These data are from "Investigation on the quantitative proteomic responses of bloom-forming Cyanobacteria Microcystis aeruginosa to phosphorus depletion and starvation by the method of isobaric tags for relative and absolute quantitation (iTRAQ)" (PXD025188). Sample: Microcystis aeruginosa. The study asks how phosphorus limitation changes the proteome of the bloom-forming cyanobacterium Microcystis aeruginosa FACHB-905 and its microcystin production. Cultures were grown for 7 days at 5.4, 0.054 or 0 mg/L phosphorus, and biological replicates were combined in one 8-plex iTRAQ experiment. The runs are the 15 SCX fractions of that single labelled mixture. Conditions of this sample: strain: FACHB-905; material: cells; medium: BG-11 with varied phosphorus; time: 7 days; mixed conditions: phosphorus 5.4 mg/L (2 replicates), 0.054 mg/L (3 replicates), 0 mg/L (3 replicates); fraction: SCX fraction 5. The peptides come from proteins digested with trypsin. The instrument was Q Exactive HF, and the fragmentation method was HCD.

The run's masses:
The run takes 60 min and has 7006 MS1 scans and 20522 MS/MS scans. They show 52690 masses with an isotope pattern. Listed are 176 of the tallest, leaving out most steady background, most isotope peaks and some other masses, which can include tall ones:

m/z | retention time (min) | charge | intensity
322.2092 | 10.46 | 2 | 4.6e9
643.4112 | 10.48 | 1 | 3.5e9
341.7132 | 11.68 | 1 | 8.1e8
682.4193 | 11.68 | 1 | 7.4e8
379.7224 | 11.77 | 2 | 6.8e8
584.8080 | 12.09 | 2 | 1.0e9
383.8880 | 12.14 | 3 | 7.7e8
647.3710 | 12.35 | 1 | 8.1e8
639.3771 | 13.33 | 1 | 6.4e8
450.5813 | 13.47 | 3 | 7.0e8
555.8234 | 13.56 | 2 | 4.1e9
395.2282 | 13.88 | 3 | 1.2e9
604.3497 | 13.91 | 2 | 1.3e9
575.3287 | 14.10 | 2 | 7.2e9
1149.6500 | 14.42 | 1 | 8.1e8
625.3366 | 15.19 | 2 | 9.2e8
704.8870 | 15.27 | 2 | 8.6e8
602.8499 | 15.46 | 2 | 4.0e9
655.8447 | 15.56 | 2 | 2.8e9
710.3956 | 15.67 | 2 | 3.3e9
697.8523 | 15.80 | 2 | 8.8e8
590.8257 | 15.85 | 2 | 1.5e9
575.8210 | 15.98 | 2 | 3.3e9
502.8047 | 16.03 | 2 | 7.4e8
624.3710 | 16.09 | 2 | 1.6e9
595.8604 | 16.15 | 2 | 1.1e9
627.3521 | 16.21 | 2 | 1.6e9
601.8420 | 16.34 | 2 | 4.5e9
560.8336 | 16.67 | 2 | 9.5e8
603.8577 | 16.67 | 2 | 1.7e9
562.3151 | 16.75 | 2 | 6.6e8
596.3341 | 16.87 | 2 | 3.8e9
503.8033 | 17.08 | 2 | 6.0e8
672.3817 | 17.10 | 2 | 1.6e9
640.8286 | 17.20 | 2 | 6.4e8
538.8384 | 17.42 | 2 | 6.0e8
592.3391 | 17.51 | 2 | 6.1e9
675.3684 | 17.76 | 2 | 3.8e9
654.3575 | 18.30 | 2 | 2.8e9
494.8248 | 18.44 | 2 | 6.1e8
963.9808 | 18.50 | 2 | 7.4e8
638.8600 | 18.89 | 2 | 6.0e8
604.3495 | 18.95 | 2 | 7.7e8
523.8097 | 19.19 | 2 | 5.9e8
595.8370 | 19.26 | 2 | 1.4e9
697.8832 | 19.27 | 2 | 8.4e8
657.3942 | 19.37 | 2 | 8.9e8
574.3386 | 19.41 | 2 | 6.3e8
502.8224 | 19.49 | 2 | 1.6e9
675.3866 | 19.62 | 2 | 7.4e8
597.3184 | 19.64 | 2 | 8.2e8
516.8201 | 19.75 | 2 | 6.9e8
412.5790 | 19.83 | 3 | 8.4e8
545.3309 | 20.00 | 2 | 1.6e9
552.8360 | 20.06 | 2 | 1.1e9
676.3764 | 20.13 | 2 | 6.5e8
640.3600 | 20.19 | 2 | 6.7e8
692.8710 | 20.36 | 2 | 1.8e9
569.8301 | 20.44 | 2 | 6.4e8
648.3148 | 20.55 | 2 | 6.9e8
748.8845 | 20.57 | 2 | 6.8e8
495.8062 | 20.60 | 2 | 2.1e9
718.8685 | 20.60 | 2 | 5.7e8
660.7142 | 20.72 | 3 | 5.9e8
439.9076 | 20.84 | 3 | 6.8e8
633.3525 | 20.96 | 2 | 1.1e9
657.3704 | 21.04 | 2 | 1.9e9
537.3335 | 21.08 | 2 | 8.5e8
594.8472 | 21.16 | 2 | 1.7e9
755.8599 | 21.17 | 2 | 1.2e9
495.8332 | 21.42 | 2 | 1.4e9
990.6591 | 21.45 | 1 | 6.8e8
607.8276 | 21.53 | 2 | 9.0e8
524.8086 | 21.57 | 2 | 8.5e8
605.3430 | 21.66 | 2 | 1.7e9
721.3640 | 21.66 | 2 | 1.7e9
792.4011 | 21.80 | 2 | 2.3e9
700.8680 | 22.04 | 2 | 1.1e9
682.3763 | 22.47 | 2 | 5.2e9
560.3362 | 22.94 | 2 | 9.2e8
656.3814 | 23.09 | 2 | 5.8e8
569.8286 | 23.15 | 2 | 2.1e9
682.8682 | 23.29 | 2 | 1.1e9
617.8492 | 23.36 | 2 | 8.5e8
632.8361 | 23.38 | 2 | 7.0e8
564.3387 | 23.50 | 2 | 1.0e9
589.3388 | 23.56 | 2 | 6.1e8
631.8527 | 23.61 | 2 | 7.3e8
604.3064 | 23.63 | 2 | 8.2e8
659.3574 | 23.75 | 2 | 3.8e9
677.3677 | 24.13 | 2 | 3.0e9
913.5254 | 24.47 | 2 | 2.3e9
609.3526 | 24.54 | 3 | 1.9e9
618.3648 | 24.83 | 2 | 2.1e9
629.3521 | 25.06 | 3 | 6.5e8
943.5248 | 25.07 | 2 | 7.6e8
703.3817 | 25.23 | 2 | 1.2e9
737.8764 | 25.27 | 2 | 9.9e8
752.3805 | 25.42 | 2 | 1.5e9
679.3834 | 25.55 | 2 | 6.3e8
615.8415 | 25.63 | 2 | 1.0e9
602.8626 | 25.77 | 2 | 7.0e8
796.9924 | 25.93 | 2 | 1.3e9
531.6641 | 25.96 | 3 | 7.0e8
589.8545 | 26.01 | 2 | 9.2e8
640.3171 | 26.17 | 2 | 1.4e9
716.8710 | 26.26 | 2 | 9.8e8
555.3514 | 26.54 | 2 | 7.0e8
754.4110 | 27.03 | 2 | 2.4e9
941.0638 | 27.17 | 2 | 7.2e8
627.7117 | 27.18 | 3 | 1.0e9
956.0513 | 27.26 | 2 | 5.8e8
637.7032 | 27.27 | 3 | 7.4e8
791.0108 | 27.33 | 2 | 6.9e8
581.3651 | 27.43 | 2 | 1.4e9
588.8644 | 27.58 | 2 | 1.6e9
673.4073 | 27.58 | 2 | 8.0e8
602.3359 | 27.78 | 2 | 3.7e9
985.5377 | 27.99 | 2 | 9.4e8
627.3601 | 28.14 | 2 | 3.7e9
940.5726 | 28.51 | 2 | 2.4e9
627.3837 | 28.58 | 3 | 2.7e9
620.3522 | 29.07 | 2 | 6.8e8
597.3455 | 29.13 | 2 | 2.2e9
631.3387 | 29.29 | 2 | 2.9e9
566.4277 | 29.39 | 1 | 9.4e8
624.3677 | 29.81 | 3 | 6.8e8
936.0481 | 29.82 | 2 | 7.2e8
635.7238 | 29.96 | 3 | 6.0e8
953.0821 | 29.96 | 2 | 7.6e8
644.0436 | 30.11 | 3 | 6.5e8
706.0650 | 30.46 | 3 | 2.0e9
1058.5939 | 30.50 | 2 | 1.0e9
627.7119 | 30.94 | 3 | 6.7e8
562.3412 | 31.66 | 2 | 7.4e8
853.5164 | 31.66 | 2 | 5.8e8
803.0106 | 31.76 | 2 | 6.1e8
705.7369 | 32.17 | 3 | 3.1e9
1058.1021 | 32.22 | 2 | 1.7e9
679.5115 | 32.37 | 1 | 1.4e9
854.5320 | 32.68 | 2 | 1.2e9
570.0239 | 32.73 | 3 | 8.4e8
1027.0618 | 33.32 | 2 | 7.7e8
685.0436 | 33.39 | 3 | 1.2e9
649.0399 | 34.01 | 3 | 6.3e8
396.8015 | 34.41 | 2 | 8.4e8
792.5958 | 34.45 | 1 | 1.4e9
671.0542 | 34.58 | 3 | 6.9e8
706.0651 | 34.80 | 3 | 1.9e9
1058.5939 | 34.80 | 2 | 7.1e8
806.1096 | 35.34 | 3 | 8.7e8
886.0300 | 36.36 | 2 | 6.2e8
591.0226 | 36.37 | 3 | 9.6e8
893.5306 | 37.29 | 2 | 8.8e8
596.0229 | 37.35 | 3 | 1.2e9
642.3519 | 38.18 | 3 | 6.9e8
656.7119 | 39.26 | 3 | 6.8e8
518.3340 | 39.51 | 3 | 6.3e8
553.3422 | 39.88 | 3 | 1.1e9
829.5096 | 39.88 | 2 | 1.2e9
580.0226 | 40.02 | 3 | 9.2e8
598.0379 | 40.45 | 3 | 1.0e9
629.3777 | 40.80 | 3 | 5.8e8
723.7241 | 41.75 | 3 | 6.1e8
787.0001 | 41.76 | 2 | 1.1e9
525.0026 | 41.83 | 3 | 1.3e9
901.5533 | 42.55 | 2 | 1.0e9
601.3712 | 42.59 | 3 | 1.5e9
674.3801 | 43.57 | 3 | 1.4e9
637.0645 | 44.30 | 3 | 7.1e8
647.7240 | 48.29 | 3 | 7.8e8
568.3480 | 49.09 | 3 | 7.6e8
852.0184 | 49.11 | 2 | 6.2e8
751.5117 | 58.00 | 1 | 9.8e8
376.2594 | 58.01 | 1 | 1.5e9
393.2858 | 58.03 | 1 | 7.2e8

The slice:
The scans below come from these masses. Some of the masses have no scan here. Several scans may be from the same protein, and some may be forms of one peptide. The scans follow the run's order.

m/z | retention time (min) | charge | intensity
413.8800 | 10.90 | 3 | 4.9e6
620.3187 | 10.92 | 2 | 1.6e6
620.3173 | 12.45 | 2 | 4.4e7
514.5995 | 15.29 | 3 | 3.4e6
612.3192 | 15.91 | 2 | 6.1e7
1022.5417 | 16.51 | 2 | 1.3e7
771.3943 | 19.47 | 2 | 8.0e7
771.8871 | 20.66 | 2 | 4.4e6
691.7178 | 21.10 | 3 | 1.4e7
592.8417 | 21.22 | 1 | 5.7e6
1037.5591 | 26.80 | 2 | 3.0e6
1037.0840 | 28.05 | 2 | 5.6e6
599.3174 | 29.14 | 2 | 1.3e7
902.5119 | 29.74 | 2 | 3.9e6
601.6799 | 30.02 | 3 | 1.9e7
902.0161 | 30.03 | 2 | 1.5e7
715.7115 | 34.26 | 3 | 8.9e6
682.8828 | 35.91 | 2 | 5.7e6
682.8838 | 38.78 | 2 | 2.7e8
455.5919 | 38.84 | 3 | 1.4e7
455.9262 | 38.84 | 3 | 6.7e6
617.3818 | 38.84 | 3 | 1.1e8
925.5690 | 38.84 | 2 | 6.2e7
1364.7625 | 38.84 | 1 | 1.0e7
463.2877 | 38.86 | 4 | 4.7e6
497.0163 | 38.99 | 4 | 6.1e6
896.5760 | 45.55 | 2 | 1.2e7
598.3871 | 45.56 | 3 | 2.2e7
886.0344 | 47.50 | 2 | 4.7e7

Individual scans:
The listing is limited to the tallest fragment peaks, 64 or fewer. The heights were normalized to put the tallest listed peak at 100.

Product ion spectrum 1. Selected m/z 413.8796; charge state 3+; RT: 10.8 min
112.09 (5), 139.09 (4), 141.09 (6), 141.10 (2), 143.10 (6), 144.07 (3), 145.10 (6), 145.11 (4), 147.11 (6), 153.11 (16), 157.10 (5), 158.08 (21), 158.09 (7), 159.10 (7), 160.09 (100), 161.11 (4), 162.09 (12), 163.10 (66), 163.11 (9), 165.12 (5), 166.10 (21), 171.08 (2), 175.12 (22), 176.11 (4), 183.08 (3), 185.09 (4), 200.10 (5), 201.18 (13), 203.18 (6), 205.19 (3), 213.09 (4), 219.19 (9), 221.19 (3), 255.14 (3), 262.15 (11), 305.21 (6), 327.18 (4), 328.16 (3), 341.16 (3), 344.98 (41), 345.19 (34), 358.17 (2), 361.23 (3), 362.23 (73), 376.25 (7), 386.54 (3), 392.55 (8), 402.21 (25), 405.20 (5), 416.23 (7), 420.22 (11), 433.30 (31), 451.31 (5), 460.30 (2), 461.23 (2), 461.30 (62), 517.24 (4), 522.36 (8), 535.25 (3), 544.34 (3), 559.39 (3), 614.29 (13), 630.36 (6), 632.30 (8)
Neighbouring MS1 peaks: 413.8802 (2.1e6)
What it could be: {"[iTRAQ8plex]-GVM[Oxidation]PDGTSR": "firm, 99%"}
Protein: S-(hydroxymethyl)glutathione dehydrogenase (MAE_21280, B0JFU5)
Annotation: 112.09 immonium R-NH3, 158.09 y1-NH3, 175.12 y1, 262.15 y2, 305.21 tag ion, 345.19 y3-H2O, 362.23 b1, 392.55 precursor-CH4SO³⁺, 402.21 y4-H2O, 420.22 y4, 433.30 a2, 461.30 b2, 517.24 y5-H2O, 535.25 y5, 544.34 b3-CH4SO, 614.29 y6-H2O, 632.30 y6

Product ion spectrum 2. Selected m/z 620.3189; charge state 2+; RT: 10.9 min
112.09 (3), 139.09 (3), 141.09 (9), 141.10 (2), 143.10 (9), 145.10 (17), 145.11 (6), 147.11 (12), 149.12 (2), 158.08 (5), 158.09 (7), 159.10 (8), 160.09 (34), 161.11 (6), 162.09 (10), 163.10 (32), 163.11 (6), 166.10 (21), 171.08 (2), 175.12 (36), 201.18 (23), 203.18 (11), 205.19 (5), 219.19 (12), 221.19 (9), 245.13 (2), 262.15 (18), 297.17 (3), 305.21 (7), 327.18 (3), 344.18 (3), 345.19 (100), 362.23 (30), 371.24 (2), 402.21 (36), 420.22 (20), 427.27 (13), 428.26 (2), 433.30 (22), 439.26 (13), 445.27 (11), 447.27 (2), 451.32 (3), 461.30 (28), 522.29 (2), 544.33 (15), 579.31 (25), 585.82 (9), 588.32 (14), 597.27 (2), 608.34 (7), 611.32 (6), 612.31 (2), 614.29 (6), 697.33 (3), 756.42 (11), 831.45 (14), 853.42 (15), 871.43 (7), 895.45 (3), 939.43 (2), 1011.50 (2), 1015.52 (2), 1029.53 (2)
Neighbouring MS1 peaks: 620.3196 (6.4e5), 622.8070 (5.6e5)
Same neutral mass as scan 1, in a different charge state and at about the same time. Recurring here: that scan's b1, b2, y1, y2 and y4.
What it could be: {"[iTRAQ8plex]-GVM[Oxidation]PDGTSR": "firm, 98%"}
Protein: S-(hydroxymethyl)glutathione dehydrogenase (MAE_21280, B0JFU5)
Annotation: 112.09 immonium R-NH3, 158.09 y1-NH3, 175.12 y1, 245.13 y2-NH3, 262.15 y2, 305.21 tag ion, 345.19 y3-H2O, 362.23 b1, 402.21 y4-H2O, 420.22 y4, 433.30 a2, 461.30 b2, 544.33 b3-CH4SO, 588.32 precursor-CH4SO²⁺, 608.34 b3, 611.32 precursor-H2O²⁺, 614.29 y6-H2O, 756.42 b5-CH4SO

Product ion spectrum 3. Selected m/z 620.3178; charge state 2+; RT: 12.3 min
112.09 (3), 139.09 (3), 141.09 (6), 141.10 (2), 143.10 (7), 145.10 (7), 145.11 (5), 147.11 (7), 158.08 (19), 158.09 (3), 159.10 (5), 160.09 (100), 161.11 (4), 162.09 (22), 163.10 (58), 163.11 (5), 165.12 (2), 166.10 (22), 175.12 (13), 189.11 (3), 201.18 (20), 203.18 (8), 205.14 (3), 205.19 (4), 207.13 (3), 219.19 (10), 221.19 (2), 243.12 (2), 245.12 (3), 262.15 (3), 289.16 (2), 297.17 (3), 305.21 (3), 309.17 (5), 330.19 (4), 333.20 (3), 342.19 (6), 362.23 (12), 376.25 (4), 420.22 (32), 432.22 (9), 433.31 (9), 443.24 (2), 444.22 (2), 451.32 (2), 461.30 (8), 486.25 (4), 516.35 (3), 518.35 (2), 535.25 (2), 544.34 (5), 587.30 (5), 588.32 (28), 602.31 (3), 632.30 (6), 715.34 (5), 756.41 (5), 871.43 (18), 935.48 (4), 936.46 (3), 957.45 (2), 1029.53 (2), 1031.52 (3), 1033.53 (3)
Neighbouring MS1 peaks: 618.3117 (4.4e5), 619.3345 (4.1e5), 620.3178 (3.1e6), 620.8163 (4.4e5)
Same precursor as scan 2. Shared peaks include that scan's b1, b2, y1, y2 and y4.
What it could be: {"[iTRAQ8plex]-GVM[Oxidation]PDGTSR": "firm, 99%"}
Protein: S-(hydroxymethyl)glutathione dehydrogenase (MAE_21280, B0JFU5)
Annotation: 112.09 immonium R-NH3, 158.09 y1-NH3, 175.12 y1, 245.12 y2-NH3, 262.15 y2, 305.21 tag ion, 362.23 b1, 420.22 y4, 433.31 a2, 461.30 b2, 535.25 y5, 544.34 b3-CH4SO, 588.32 precursor-CH4SO²⁺, 632.30 y6, 715.34 y7-CH4SO, 756.41 b5-CH4SO

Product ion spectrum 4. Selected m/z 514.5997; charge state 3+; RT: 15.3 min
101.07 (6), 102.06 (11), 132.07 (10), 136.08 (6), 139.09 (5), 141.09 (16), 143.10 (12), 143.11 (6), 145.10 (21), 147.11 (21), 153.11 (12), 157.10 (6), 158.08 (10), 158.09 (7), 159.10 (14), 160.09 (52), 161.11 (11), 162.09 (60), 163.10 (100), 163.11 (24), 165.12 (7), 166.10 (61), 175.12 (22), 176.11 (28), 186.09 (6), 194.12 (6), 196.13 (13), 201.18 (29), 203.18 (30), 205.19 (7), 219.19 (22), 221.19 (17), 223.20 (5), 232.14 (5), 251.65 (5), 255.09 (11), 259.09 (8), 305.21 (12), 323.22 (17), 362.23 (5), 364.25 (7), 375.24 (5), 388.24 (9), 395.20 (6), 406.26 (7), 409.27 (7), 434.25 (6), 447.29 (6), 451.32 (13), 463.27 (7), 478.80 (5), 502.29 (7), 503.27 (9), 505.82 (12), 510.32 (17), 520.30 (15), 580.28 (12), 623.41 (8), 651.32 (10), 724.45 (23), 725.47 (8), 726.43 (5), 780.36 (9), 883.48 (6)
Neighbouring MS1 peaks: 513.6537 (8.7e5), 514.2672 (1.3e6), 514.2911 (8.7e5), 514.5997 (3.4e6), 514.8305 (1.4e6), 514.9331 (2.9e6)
What it could be: {"[iTRAQ8plex]-SQLEEAGQYGR": "good, 90%"}
Protein: Aldo/keto reductase (MAE_41420, B0JR95)
Annotation: 101.07 immonium Q, 102.06 immonium E, 136.08 immonium Y, 158.09 y1-NH3, 175.12 y1, 232.14 y2, 305.21 tag ion, 364.25 a1, 395.20 y3, 502.29 b2-H2O, 503.27 b2-NH3, 520.30 b2, 580.28 y5, 651.32 y6, 780.36 y7

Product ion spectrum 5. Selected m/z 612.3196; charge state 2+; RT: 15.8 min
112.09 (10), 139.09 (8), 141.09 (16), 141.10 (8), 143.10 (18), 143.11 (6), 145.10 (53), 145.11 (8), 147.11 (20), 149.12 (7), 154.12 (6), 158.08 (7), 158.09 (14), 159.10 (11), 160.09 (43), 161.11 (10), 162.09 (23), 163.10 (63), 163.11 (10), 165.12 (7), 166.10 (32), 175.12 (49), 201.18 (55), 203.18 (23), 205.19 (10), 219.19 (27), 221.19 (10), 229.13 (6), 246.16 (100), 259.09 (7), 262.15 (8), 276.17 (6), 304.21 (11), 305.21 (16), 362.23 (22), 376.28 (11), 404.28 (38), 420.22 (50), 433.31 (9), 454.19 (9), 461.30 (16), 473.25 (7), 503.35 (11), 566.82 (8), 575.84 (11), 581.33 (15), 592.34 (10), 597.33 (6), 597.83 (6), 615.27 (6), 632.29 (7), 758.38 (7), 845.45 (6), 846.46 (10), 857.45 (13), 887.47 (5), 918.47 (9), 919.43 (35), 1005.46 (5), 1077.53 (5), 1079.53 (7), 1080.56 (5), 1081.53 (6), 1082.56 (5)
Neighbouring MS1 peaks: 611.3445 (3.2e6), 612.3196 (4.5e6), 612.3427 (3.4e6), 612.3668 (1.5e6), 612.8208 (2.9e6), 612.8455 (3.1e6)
Relative to scan 1, the neutral mass is about 15.99 Da lighter. The peaks in common include that scan's b1, b2, y1, y2, y4 and y6.
What it could be: {"[iTRAQ8plex]-GVMPDGTSR": "firm, 99%"}
Protein: S-(hydroxymethyl)glutathione dehydrogenase (MAE_21280, B0JFU5)
Annotation: 112.09 immonium R-NH3, 158.09 y1-NH3, 175.12 y1, 262.15 y2, 305.21 tag ion, 362.23 b1, 420.22 y4, 433.31 a2, 461.30 b2, 592.34 b3, 615.27 y6-NH3, 632.29 y6

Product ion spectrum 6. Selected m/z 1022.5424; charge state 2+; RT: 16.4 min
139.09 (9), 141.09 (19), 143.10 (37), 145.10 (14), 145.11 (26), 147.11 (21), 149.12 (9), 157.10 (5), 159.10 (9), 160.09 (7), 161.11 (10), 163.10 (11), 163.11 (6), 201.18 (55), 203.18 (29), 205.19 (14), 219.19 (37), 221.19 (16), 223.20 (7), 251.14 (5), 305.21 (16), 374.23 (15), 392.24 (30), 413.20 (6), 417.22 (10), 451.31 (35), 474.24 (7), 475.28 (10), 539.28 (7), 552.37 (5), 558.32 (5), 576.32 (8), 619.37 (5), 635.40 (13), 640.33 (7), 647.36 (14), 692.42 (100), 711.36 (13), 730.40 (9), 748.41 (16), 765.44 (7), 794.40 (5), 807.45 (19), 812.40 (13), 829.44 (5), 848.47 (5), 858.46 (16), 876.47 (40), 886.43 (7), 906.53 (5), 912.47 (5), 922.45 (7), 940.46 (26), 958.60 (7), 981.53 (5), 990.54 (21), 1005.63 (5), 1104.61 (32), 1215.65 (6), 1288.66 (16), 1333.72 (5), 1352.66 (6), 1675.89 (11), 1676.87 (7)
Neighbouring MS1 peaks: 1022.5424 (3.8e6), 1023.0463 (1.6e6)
What it could be: unidentified

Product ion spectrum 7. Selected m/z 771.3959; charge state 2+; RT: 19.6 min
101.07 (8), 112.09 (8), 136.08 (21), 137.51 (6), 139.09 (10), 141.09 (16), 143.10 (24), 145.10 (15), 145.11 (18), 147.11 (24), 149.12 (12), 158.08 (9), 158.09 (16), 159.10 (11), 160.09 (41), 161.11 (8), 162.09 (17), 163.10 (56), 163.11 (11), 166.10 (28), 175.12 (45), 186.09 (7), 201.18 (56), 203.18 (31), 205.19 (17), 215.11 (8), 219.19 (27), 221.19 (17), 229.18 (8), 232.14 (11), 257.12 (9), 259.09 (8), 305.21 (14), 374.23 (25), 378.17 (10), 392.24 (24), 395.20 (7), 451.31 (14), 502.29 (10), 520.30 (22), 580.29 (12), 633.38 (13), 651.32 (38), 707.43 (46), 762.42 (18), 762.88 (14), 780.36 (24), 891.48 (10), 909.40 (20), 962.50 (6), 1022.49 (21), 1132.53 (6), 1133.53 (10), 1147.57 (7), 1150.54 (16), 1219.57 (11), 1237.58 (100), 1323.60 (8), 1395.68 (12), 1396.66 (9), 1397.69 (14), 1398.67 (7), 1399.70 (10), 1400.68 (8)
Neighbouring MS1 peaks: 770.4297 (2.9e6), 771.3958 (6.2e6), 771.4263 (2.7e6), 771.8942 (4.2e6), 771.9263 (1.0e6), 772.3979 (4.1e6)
The same neutral mass as scan 4, at another charge, but 4 min later. Recurring here: scan 4's b2, y1, y2, y3, y5, y6 and y7.
What it could be: {"[iTRAQ8plex]-SQLEEAGQYGR": "firm, 99%"}
Protein: Aldo/keto reductase (MAE_41420, B0JR95)
Annotation: 101.07 immonium Q, 112.09 immonium R-NH3, 136.08 immonium Y, 158.09 y1-NH3, 175.12 y1, 215.11 y2-NH3, 232.14 y2, 257.12 internal AGQ, 378.17 y3-NH3, 392.24 b1, 395.20 y3, 502.29 b2-H2O, 520.30 b2, 580.29 y5, 633.38 b3, 651.32 y6, 762.42 b4, 762.88 precursor-NH3²⁺, 780.36 y7, 891.48 b5, 909.40 y8, 962.50 b6, 1022.49 y9, 1132.53 y10-H2O, 1133.53 y10-NH3, 1147.57 b8, 1150.54 y10

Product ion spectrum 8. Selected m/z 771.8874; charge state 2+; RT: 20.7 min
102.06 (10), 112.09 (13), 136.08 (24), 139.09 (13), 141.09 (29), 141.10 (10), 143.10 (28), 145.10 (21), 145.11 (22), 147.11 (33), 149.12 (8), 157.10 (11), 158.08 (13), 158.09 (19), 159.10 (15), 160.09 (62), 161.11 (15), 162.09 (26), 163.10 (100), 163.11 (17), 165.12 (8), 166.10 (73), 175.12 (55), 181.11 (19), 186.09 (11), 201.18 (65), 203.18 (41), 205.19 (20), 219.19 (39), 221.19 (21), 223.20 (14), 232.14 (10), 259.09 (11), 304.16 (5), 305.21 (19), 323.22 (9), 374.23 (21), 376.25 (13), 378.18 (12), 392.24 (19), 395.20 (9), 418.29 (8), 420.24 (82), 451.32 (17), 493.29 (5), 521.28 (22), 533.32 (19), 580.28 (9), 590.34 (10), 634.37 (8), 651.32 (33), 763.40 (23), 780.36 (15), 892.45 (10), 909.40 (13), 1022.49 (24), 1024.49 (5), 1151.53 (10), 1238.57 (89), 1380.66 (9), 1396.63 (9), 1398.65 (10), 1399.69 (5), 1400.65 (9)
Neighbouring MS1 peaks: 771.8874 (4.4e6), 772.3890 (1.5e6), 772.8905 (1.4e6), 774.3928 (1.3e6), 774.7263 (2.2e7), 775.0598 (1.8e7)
Relative to scan 4, the neutral mass is about 0.98 Da heavier. Shared peaks include that scan's y1, y2, y3, y5, y6 and y7. Shifted by that mass: that scan's b2 to 521.28.
What it could be: {"[iTRAQ8plex]-SQ[Deamidated]LEEAGQYGR": "firm, 99%"}
Protein: Aldo/keto reductase (MAE_41420, B0JR95)
Annotation: 102.06 immonium E, 112.09 immonium R-NH3, 136.08 immonium Y, 158.09 y1-NH3, 175.12 y1, 232.14 y2, 378.18 y3-NH3, 392.24 b1, 395.20 y3, 493.29 a2, 521.28 b2, 580.28 y5, 634.37 b3, 651.32 y6, 763.40 b4, 780.36 y7, 892.45 b5, 909.40 y8, 1022.49 y9, 1151.53 y10

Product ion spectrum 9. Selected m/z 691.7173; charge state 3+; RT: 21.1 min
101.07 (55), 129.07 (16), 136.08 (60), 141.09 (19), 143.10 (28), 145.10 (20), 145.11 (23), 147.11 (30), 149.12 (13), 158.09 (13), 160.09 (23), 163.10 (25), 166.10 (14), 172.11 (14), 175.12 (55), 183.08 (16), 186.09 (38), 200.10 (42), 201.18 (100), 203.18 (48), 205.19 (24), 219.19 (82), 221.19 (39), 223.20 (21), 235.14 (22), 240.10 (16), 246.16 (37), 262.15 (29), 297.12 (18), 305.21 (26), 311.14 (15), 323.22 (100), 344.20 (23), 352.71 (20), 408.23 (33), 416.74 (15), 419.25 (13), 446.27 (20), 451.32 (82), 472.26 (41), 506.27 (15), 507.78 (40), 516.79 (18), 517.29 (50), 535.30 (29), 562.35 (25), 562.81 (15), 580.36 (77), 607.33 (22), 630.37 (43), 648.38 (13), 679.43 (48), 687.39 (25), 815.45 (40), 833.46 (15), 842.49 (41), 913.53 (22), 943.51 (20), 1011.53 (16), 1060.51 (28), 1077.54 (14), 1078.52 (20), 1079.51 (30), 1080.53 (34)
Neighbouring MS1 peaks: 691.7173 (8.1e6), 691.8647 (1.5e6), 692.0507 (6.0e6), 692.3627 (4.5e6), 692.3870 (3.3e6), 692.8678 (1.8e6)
What it could be: {"[iTRAQ8plex]-TELGQQAQAYVEK[iTRAQ8plex]": "fair, 80%", "[iTRAQ8plex]-ETLGQQAQAYVEK[iTRAQ8plex]": "speculative, 20%"}
The peaks leave doubt about the order of one residue pair.
Protein: Adenylate kinase (adk, B0JHY4), if the peptide is right
Annotation (best match): 101.07 immonium Q, 136.08 immonium Y, 305.21 tag ion, 451.32 y1, 517.29 b2-H2O, 535.30 b2, 562.35 y2-H2O, 580.36 y2, 630.37 b3-H2O, 648.38 b3, 679.43 y3, 687.39 b4-H2O, 815.45 b5-H2O, 833.46 b5, 842.49 y4, 913.53 y5, 943.51 b6-H2O

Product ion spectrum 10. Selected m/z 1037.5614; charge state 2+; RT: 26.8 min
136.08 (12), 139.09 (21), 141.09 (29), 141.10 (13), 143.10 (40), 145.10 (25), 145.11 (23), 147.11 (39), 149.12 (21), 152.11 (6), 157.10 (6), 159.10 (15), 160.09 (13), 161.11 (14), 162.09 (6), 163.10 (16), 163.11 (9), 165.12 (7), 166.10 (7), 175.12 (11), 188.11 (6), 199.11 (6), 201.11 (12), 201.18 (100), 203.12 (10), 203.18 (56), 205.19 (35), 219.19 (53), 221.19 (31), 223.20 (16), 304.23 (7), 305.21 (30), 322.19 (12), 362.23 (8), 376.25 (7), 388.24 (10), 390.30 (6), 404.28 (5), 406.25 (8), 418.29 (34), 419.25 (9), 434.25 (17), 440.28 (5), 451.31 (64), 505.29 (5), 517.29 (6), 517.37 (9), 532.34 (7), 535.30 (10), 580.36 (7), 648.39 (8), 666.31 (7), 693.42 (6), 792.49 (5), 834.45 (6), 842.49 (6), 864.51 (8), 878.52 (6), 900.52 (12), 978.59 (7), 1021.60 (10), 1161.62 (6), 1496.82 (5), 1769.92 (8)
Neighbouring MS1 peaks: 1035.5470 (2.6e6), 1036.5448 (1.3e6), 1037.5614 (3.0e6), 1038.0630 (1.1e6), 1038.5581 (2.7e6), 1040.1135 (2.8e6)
What it could be: {"[iTRAQ8plex]-TELGQ[Deamidated]QAQAYVEK[iTRAQ8plex]": "fair, 70%", "[iTRAQ8plex]-TELGQQAQ[Deamidated]AYVEK[iTRAQ8plex]": "speculative, 5%", "something else": "speculative, 25%"}
Positional isomers that this scan does not fully resolve.
Protein: Adenylate kinase (adk, B0JHY4), if the peptide is right
Annotation (best match): 136.08 immonium Y, 406.25 b1, 451.31 y1, 517.29 b2-H2O, 535.30 b2, 580.36 y2, 648.39 b3, 834.45 b5, 842.49 y4, 1161.62 b8

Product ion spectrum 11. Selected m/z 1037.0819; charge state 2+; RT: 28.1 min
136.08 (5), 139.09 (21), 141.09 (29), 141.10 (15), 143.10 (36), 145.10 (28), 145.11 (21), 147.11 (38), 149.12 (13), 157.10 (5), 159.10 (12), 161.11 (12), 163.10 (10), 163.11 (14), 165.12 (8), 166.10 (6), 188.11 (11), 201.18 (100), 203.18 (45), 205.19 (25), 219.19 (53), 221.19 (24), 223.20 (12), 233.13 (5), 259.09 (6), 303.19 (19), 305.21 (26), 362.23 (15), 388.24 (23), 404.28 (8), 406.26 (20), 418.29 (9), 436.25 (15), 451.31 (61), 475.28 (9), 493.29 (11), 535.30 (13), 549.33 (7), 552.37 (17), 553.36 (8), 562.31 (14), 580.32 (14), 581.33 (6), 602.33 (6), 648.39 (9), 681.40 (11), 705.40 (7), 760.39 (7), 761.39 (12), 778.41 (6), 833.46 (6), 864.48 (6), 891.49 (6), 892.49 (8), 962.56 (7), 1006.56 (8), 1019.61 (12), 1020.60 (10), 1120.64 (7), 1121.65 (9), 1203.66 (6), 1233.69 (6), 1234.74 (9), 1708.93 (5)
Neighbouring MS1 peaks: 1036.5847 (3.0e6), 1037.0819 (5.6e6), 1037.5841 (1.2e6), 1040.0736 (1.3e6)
What it could be: {"[iTRAQ8plex]-TELGQQAQAYVEK[iTRAQ8plex]": "good, 90%"}
Protein: Adenylate kinase (adk, B0JHY4)
Annotation: 136.08 immonium Y, 305.21 tag ion, 406.26 b1, 451.31 y1, 535.30 b2, 648.39 b3, 705.40 b4, 833.46 b5

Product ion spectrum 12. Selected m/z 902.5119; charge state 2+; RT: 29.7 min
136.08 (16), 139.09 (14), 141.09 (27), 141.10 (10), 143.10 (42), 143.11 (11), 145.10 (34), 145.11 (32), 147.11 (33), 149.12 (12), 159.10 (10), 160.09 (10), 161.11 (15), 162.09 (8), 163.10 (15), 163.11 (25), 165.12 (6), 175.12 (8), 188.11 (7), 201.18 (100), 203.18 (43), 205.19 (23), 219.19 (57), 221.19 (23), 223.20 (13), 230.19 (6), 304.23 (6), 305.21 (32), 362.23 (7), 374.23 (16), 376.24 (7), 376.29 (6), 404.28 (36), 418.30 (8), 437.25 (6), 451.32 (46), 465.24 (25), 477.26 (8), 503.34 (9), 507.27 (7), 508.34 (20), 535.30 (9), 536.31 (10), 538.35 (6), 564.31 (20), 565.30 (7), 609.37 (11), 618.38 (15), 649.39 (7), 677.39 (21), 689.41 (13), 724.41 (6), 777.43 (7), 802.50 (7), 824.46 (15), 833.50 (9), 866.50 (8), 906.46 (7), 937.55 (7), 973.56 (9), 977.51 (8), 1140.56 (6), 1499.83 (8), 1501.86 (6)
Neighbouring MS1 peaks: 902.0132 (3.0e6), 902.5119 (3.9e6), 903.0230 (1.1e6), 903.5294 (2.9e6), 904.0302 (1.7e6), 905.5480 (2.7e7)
What it could be: {"[iTRAQ8plex]-C[Carbamidomethyl]VIFIAAGESK[iTRAQ8plex] picked at isotope +1": "firm, 99%"}
Protein: 6-phosphogluconolactonase (pgl, B0JSQ3)
Annotation: 305.21 tag ion, 437.25 a1, 451.32 y1, 465.24 b1, 536.31 a2, 538.35 y2, 564.31 b2, 649.39 a3, 677.39 b3, 724.41 y4, 824.46 b4, 937.55 b5

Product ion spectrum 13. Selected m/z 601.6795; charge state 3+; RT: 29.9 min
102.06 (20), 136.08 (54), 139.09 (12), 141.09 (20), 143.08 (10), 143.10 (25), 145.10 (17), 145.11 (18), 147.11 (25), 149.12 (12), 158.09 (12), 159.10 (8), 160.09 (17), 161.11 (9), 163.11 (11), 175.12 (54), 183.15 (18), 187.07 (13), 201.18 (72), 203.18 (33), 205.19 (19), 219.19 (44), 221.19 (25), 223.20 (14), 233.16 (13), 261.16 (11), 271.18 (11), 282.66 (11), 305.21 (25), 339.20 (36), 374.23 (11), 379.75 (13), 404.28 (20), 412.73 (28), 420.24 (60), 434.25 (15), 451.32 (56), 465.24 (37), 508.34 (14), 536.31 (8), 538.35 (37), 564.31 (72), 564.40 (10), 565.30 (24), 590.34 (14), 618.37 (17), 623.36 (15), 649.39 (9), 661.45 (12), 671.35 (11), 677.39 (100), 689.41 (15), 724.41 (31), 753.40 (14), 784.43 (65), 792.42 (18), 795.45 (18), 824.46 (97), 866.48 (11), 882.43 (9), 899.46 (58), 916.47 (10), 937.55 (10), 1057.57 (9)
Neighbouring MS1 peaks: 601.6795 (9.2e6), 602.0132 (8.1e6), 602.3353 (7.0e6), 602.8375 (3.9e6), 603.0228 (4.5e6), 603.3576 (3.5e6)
What it could be: {"[iTRAQ8plex]-C[Carbamidomethyl]VIFIAAGESK[iTRAQ8plex]": "firm, 99%"}
Protein: 6-phosphogluconolactonase (pgl, B0JSQ3)
Annotation: 102.06 immonium E, 305.21 tag ion, 451.32 y1, 465.24 b1, 536.31 a2, 538.35 y2, 564.31 b2, 649.39 a3, 677.39 b3, 724.41 y4, 795.45 y5, 824.46 b4, 866.48 y6, 937.55 b5

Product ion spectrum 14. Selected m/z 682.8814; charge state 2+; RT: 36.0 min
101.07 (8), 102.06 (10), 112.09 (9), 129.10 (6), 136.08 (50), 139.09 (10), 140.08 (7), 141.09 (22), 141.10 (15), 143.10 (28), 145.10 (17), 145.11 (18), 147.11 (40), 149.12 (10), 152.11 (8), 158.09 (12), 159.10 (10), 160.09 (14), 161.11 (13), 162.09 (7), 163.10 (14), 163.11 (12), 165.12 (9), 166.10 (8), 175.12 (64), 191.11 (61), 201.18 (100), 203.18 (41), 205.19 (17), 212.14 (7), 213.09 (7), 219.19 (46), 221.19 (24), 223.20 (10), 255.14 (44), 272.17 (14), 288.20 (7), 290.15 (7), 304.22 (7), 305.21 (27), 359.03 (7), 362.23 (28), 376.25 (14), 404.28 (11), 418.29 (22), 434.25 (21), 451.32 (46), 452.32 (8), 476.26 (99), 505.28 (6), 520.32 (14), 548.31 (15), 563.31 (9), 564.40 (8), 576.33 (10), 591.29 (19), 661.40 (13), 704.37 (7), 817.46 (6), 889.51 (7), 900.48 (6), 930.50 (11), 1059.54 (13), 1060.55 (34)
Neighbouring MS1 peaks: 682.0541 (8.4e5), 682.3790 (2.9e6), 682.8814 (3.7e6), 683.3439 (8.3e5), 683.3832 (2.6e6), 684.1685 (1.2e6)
What it could be: {"[iTRAQ8plex]-GWILDGFPR": "firm, 99%"}
Protein: Adenylate kinase (adk, B0JHY4)
Annotation: 112.09 immonium R-NH3, 158.09 y1-NH3, 175.12 y1, 255.14 y2-NH3, 272.17 y2, 362.23 b1, 476.26 y4, 520.32 a2, 548.31 b2, 591.29 y5, 661.40 b3, 704.37 y6, 817.46 y7, 889.51 b5

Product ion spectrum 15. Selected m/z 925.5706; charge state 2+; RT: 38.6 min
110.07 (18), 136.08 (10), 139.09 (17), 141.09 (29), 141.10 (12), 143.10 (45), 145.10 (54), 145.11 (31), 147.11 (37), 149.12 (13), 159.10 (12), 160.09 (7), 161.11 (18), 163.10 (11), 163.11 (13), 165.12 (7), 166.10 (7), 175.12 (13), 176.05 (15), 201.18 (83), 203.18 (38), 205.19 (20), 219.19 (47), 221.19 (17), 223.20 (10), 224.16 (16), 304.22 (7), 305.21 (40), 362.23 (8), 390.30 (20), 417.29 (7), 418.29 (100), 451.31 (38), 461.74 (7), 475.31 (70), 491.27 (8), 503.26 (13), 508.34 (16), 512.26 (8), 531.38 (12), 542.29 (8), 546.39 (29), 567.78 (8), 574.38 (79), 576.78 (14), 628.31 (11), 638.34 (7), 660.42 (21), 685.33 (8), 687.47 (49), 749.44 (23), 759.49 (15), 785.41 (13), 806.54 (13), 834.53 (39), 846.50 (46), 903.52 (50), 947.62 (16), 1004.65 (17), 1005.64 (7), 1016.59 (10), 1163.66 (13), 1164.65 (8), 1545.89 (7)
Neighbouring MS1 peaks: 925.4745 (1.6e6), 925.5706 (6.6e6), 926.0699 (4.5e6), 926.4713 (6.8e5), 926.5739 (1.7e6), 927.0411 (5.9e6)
What it could be: {"[iTRAQ8plex]-IGVIFLGPPGSGK[iTRAQ8plex]": "firm, 99%"}
Protein: Adenylate kinase (adk, B0JHY4)
Annotation: 305.21 tag ion, 390.30 a1, 418.29 b1, 451.31 y1, 475.31 b2, 508.34 y2, 546.39 a3, 574.38 b3, 687.47 b4, 749.44 y5, 806.54 a5, 834.53 b5, 846.50 y6, 903.52 y7, 947.62 b6, 1004.65 b7, 1016.59 y8, 1163.66 y9

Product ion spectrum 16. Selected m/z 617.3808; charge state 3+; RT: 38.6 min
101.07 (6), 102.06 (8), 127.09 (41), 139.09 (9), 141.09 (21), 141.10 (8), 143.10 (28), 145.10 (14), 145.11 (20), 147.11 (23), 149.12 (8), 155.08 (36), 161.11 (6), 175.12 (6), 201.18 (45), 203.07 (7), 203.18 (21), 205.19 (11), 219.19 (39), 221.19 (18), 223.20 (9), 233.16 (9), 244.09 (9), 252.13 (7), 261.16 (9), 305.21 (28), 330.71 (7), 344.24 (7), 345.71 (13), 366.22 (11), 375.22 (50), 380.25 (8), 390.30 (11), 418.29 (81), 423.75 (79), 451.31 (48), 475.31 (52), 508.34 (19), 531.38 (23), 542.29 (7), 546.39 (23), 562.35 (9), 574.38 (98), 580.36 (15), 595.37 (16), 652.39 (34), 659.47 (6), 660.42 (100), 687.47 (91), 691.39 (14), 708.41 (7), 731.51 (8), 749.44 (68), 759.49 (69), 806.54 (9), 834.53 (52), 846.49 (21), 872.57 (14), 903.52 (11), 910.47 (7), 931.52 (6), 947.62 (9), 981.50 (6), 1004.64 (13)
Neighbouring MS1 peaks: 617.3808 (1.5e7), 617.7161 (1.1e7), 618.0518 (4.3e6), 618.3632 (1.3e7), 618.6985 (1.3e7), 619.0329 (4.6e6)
The same neutral mass as scan 15, at another charge and at about the same time. The peaks in common include scan 15's b5, b6, b7, y1, y2, y5, y6 and y7.
What it could be: {"[iTRAQ8plex]-IGVIFLGPPGSGK[iTRAQ8plex]": "firm, 99%"}
Protein: Adenylate kinase (adk, B0JHY4)
Annotation: 127.09 internal GP-CO, 155.08 internal GP, 233.16 internal IF-CO, 252.13 internal GPP, 261.16 internal IF, 305.21 tag ion, 366.22 y5-H2O²⁺, 375.22 y5²⁺, 390.30 a1, 418.29 b1, 423.75 y6²⁺, 451.31 y1, 475.31 b2, 508.34 y2, 546.39 a3, 574.38 b3, 595.37 y3, 652.39 y4, 659.47 a4, 687.47 b4, 708.41 y12-NH3²⁺, 749.44 y5, 806.54 a5, 834.53 b5, 846.49 y6, 903.52 y7, 947.62 b6, 1004.64 b7

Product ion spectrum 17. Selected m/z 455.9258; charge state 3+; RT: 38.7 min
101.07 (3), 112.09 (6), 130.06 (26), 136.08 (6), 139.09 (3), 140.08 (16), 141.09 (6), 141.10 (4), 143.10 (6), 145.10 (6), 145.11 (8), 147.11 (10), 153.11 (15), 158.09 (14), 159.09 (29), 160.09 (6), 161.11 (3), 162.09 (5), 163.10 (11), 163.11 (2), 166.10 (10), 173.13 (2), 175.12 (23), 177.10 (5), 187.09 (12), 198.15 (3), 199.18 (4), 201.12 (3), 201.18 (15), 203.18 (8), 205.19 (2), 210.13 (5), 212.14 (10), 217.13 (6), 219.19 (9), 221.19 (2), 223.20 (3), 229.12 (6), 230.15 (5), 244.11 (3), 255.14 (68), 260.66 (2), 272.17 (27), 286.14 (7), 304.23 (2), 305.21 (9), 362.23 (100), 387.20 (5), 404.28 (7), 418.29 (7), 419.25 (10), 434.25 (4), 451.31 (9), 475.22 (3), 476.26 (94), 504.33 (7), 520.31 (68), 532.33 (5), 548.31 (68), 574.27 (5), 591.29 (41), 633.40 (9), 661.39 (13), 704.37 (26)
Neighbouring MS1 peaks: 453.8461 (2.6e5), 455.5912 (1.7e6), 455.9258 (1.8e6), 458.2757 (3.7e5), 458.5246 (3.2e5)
What it could be: {"[iTRAQ8plex]-GWILDGFPR picked at isotope +1": "firm, 99%"}
Protein: Adenylate kinase (adk, B0JHY4)
Annotation: 112.09 immonium R-NH3, 158.09 y1-NH3, 159.09 immonium W, 175.12 y1, 201.12 internal LD-CO, 210.13 y3²⁺, 229.12 internal LD, 255.14 y2-NH3, 272.17 y2, 286.14 internal LDG, 305.21 tag ion, 362.23 b1, 476.26 y4, 520.31 a2, 548.31 b2, 574.27 y5-NH3, 591.29 y5, 633.40 a3, 661.39 b3, 704.37 y6

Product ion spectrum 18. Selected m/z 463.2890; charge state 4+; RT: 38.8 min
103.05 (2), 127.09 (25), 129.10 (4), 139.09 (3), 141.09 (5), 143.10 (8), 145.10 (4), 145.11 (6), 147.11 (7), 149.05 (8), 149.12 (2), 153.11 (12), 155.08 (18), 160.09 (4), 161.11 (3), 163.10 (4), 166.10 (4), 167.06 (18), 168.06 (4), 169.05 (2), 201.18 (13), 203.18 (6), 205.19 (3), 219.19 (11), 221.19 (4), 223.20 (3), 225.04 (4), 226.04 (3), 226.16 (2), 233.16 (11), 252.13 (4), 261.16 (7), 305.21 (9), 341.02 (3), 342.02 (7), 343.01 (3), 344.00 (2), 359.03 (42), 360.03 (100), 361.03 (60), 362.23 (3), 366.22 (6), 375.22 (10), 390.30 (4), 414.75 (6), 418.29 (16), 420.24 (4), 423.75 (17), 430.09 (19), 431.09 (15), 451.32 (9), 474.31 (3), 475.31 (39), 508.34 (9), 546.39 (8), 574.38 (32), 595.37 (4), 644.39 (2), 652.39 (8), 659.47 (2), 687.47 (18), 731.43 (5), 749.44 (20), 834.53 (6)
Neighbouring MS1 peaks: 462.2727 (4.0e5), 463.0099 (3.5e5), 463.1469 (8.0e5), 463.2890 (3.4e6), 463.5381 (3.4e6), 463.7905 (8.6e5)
The same neutral mass as scan 15, in a different charge state and at about the same time. Recurring here: scan 15's b1, b2, b3, b4, b5, y1, y2 and y5.
What it could be: {"[iTRAQ8plex]-IGVIFLGPPGSGK[iTRAQ8plex]": "firm, 99%"}
Protein: Adenylate kinase (adk, B0JHY4)
Annotation: 226.16 y1²⁺, 252.13 internal GPP, 305.21 tag ion, 366.22 y5-H2O²⁺, 375.22 y5²⁺, 390.30 a1, 414.75 y6-H2O²⁺, 418.29 b1, 423.75 y6²⁺, 451.32 y1, 475.31 b2, 508.34 y2, 546.39 a3, 574.38 b3, 595.37 y3, 652.39 y4, 659.47 a4, 687.47 b4, 731.43 y5-H2O, 749.44 y5, 834.53 b5

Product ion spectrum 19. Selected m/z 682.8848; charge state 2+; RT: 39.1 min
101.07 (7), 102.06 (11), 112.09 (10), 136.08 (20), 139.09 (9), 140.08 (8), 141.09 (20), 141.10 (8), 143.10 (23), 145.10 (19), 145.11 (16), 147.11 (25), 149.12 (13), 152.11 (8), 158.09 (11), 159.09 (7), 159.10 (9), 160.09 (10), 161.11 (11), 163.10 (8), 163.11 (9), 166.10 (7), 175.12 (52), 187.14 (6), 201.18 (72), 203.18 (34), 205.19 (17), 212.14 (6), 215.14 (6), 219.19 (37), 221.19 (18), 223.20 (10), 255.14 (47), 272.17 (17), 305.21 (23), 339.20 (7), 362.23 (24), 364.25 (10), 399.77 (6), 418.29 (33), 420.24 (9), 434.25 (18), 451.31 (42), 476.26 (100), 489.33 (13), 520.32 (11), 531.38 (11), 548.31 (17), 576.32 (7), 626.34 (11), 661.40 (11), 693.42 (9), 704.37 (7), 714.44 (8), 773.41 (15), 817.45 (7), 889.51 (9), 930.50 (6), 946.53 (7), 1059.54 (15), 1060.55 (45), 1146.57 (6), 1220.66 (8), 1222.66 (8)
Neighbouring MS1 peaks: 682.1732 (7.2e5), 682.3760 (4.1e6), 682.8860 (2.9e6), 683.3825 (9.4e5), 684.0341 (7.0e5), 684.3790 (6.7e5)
Same precursor as scan 14, but 3 min later. Shared peaks include that scan's b2, b3, b5, y1, y2, y4, y6 and y7.
What it could be: {"[iTRAQ8plex]-GWILDGFPR": "firm, 99%"}
Protein: Adenylate kinase (adk, B0JHY4)
Annotation: 112.09 immonium R-NH3, 158.09 y1-NH3, 159.09 immonium W, 175.12 y1, 255.14 y2-NH3, 272.17 y2, 362.23 b1, 476.26 y4, 520.32 a2, 548.31 b2, 661.40 b3, 704.37 y6, 817.45 y7, 889.51 b5, 946.53 b6

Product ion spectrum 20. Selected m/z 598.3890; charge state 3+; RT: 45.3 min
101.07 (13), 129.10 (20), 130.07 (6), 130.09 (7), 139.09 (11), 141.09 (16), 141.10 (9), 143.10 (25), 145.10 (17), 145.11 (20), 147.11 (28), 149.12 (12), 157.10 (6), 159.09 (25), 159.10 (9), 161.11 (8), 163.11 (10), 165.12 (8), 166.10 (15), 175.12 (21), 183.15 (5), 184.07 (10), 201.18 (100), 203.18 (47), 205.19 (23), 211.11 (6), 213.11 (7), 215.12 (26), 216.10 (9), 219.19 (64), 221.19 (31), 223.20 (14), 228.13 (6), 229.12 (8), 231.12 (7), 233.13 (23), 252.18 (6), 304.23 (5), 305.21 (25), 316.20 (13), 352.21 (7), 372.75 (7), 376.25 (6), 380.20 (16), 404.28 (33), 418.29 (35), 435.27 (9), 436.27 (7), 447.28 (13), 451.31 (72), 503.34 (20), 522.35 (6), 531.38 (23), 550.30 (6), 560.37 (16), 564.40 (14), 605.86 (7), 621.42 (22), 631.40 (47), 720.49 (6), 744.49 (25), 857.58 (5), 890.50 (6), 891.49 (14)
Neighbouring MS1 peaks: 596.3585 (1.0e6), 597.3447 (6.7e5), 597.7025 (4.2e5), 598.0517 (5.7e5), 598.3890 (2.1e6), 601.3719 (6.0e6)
What it could be: {"[iTRAQ8plex]-VVQILSQVGIK[iTRAQ8plex] picked at isotope +1": "firm, 99%"}
Protein: HMA domain-containing protein (MAE_34760, B0JML3)
Annotation: 101.07 immonium Q, 305.21 tag ion, 404.28 b1, 451.31 y1, 503.34 b2, 564.40 y2, 621.42 y3, 631.40 b3, 720.49 y4, 744.49 b4, 857.58 b5

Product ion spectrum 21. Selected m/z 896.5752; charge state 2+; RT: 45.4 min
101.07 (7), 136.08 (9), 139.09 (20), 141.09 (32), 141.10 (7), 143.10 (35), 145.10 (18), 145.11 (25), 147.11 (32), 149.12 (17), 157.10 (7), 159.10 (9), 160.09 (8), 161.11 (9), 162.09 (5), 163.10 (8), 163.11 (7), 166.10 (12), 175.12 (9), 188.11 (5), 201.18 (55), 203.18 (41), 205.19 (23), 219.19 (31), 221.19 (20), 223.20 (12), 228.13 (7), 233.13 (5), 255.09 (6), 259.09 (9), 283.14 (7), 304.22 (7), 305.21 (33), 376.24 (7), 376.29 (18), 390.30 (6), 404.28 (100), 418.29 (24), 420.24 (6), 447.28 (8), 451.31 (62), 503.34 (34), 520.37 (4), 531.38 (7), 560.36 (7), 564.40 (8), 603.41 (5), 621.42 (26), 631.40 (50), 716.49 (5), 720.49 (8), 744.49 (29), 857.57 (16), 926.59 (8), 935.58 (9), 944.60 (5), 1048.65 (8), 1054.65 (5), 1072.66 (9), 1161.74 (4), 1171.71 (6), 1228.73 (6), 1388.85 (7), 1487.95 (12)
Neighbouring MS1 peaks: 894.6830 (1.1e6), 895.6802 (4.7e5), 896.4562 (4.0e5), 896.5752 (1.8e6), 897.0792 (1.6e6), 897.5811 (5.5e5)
What it could be: {"[iTRAQ8plex]-VVQILSQVGIK[iTRAQ8plex]": "firm, 99%"}
Protein: HMA domain-containing protein (MAE_34760, B0JML3)
Annotation: 101.07 immonium Q, 305.21 tag ion, 376.29 a1, 404.28 b1, 451.31 y1, 503.34 b2, 564.40 y2, 603.41 a3, 621.42 y3, 631.40 b3, 716.49 a4, 720.49 y4, 744.49 b4, 857.57 b5, 926.59 b6-H2O, 935.58 y6, 944.60 b6, 1048.65 y7, 1054.65 b7-H2O, 1072.66 b7, 1161.74 y8, 1171.71 b8, 1228.73 b9, 1388.85 y10

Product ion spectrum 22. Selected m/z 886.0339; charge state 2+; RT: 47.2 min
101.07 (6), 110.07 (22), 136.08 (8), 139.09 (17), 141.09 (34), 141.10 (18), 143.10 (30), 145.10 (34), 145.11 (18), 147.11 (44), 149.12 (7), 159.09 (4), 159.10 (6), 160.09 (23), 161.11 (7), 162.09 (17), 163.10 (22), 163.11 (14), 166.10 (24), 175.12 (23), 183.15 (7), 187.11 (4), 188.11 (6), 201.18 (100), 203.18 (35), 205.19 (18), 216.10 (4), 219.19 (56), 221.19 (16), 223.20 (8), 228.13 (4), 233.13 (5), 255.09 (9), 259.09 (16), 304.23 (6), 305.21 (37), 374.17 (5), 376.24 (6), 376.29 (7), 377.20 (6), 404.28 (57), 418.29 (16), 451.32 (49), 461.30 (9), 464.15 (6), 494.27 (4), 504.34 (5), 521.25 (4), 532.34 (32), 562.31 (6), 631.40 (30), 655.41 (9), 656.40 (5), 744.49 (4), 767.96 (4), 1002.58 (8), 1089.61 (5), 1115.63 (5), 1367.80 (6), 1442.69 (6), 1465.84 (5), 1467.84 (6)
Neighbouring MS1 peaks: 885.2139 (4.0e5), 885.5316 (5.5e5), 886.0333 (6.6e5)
What it could be: {"[iTRAQ8plex]-VGAVIEELGFK[iTRAQ8plex] picked at isotope +1": "firm, 99%"}
Protein: 1-deoxy-D-xylulose-5-phosphate synthase (dxs, B0JL88)
Annotation: 228.13 internal GAV, 305.21 tag ion, 376.29 a1, 404.28 b1, 451.32 y1, 461.30 b2, 504.34 a3, 532.34 b3, 631.40 b4, 655.41 y3, 744.49 b5, 1002.58 b7, 1115.63 b8

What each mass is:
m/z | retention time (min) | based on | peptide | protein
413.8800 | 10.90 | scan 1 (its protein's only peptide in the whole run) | [iTRAQ8plex]-GVM[Oxidation]PDGTSR | S-(hydroxymethyl)glutathione dehydrogenase (B0JFU5) (rests on one peptide)
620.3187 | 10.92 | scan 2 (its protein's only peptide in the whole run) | [iTRAQ8plex]-GVM[Oxidation]PDGTSR | S-(hydroxymethyl)glutathione dehydrogenase (B0JFU5) (rests on one peptide)
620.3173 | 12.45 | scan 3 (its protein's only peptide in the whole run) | [iTRAQ8plex]-GVM[Oxidation]PDGTSR | S-(hydroxymethyl)glutathione dehydrogenase (B0JFU5) (rests on one peptide)
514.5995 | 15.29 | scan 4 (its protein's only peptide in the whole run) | [iTRAQ8plex]-SQLEEAGQYGR | Aldo/keto reductase (B0JR95) (rests on one peptide)
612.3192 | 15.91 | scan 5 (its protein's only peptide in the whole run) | [iTRAQ8plex]-GVMPDGTSR | S-(hydroxymethyl)glutathione dehydrogenase (B0JFU5) (rests on one peptide)
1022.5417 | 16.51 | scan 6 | unassigned | -
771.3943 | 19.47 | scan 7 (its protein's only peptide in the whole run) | [iTRAQ8plex]-SQLEEAGQYGR | Aldo/keto reductase (B0JR95) (rests on one peptide)
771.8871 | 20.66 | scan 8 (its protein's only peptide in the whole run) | [iTRAQ8plex]-SQ[Deamidated]LEEAGQYGR | Aldo/keto reductase (B0JR95) (rests on one peptide)
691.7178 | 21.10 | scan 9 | [iTRAQ8plex]-TELGQQAQAYVEK[iTRAQ8plex] (uncertain) | adk, if the peptide is right
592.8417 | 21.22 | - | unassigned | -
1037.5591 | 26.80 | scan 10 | [iTRAQ8plex]-TELGQ[Deamidated]QAQAYVEK[iTRAQ8plex] (uncertain) | adk, if the peptide is right
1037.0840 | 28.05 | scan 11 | [iTRAQ8plex]-TELGQQAQAYVEK[iTRAQ8plex] | adk
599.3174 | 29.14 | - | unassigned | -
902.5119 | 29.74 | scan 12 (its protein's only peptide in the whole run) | [iTRAQ8plex]-C[Carbamidomethyl]VIFIAAGESK[iTRAQ8plex] picked at isotope +1 | pgl (rests on one peptide)
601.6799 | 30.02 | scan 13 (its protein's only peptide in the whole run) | [iTRAQ8plex]-C[Carbamidomethyl]VIFIAAGESK[iTRAQ8plex] | pgl (rests on one peptide)
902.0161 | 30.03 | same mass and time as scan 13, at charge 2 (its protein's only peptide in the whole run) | [iTRAQ8plex]-C[Carbamidomethyl]VIFIAAGESK[iTRAQ8plex] | pgl (rests on one peptide)
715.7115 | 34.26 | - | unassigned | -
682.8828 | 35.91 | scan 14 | [iTRAQ8plex]-GWILDGFPR | adk
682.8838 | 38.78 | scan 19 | [iTRAQ8plex]-GWILDGFPR | adk
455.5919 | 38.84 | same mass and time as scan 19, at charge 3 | [iTRAQ8plex]-GWILDGFPR | adk
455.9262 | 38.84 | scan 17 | [iTRAQ8plex]-GWILDGFPR picked at isotope +1 | adk
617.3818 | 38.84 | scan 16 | [iTRAQ8plex]-IGVIFLGPPGSGK[iTRAQ8plex] | adk
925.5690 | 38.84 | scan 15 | [iTRAQ8plex]-IGVIFLGPPGSGK[iTRAQ8plex] | adk
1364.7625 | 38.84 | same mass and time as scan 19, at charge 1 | [iTRAQ8plex]-GWILDGFPR | adk
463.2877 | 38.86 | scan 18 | [iTRAQ8plex]-IGVIFLGPPGSGK[iTRAQ8plex] | adk
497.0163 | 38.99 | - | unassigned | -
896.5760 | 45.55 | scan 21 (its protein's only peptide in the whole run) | [iTRAQ8plex]-VVQILSQVGIK[iTRAQ8plex] | HMA domain-containing protein (B0JML3) (rests on one peptide)
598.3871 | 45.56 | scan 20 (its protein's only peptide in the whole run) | [iTRAQ8plex]-VVQILSQVGIK[iTRAQ8plex] picked at isotope +1 | HMA domain-containing protein (B0JML3) (rests on one peptide)
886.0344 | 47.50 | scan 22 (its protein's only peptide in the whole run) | [iTRAQ8plex]-VGAVIEELGFK[iTRAQ8plex] picked at isotope +1 | dxs (rests on one peptide)

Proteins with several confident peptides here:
- Scans 11, 14, 15, 16, 17, 18 and 19: 3 peptides of Adenylate kinase (adk, B0JHY4). These scans cover residues 5-17, 47-59 and 84-92 of its 188 residues. Scans 9 and 10 may belong here too.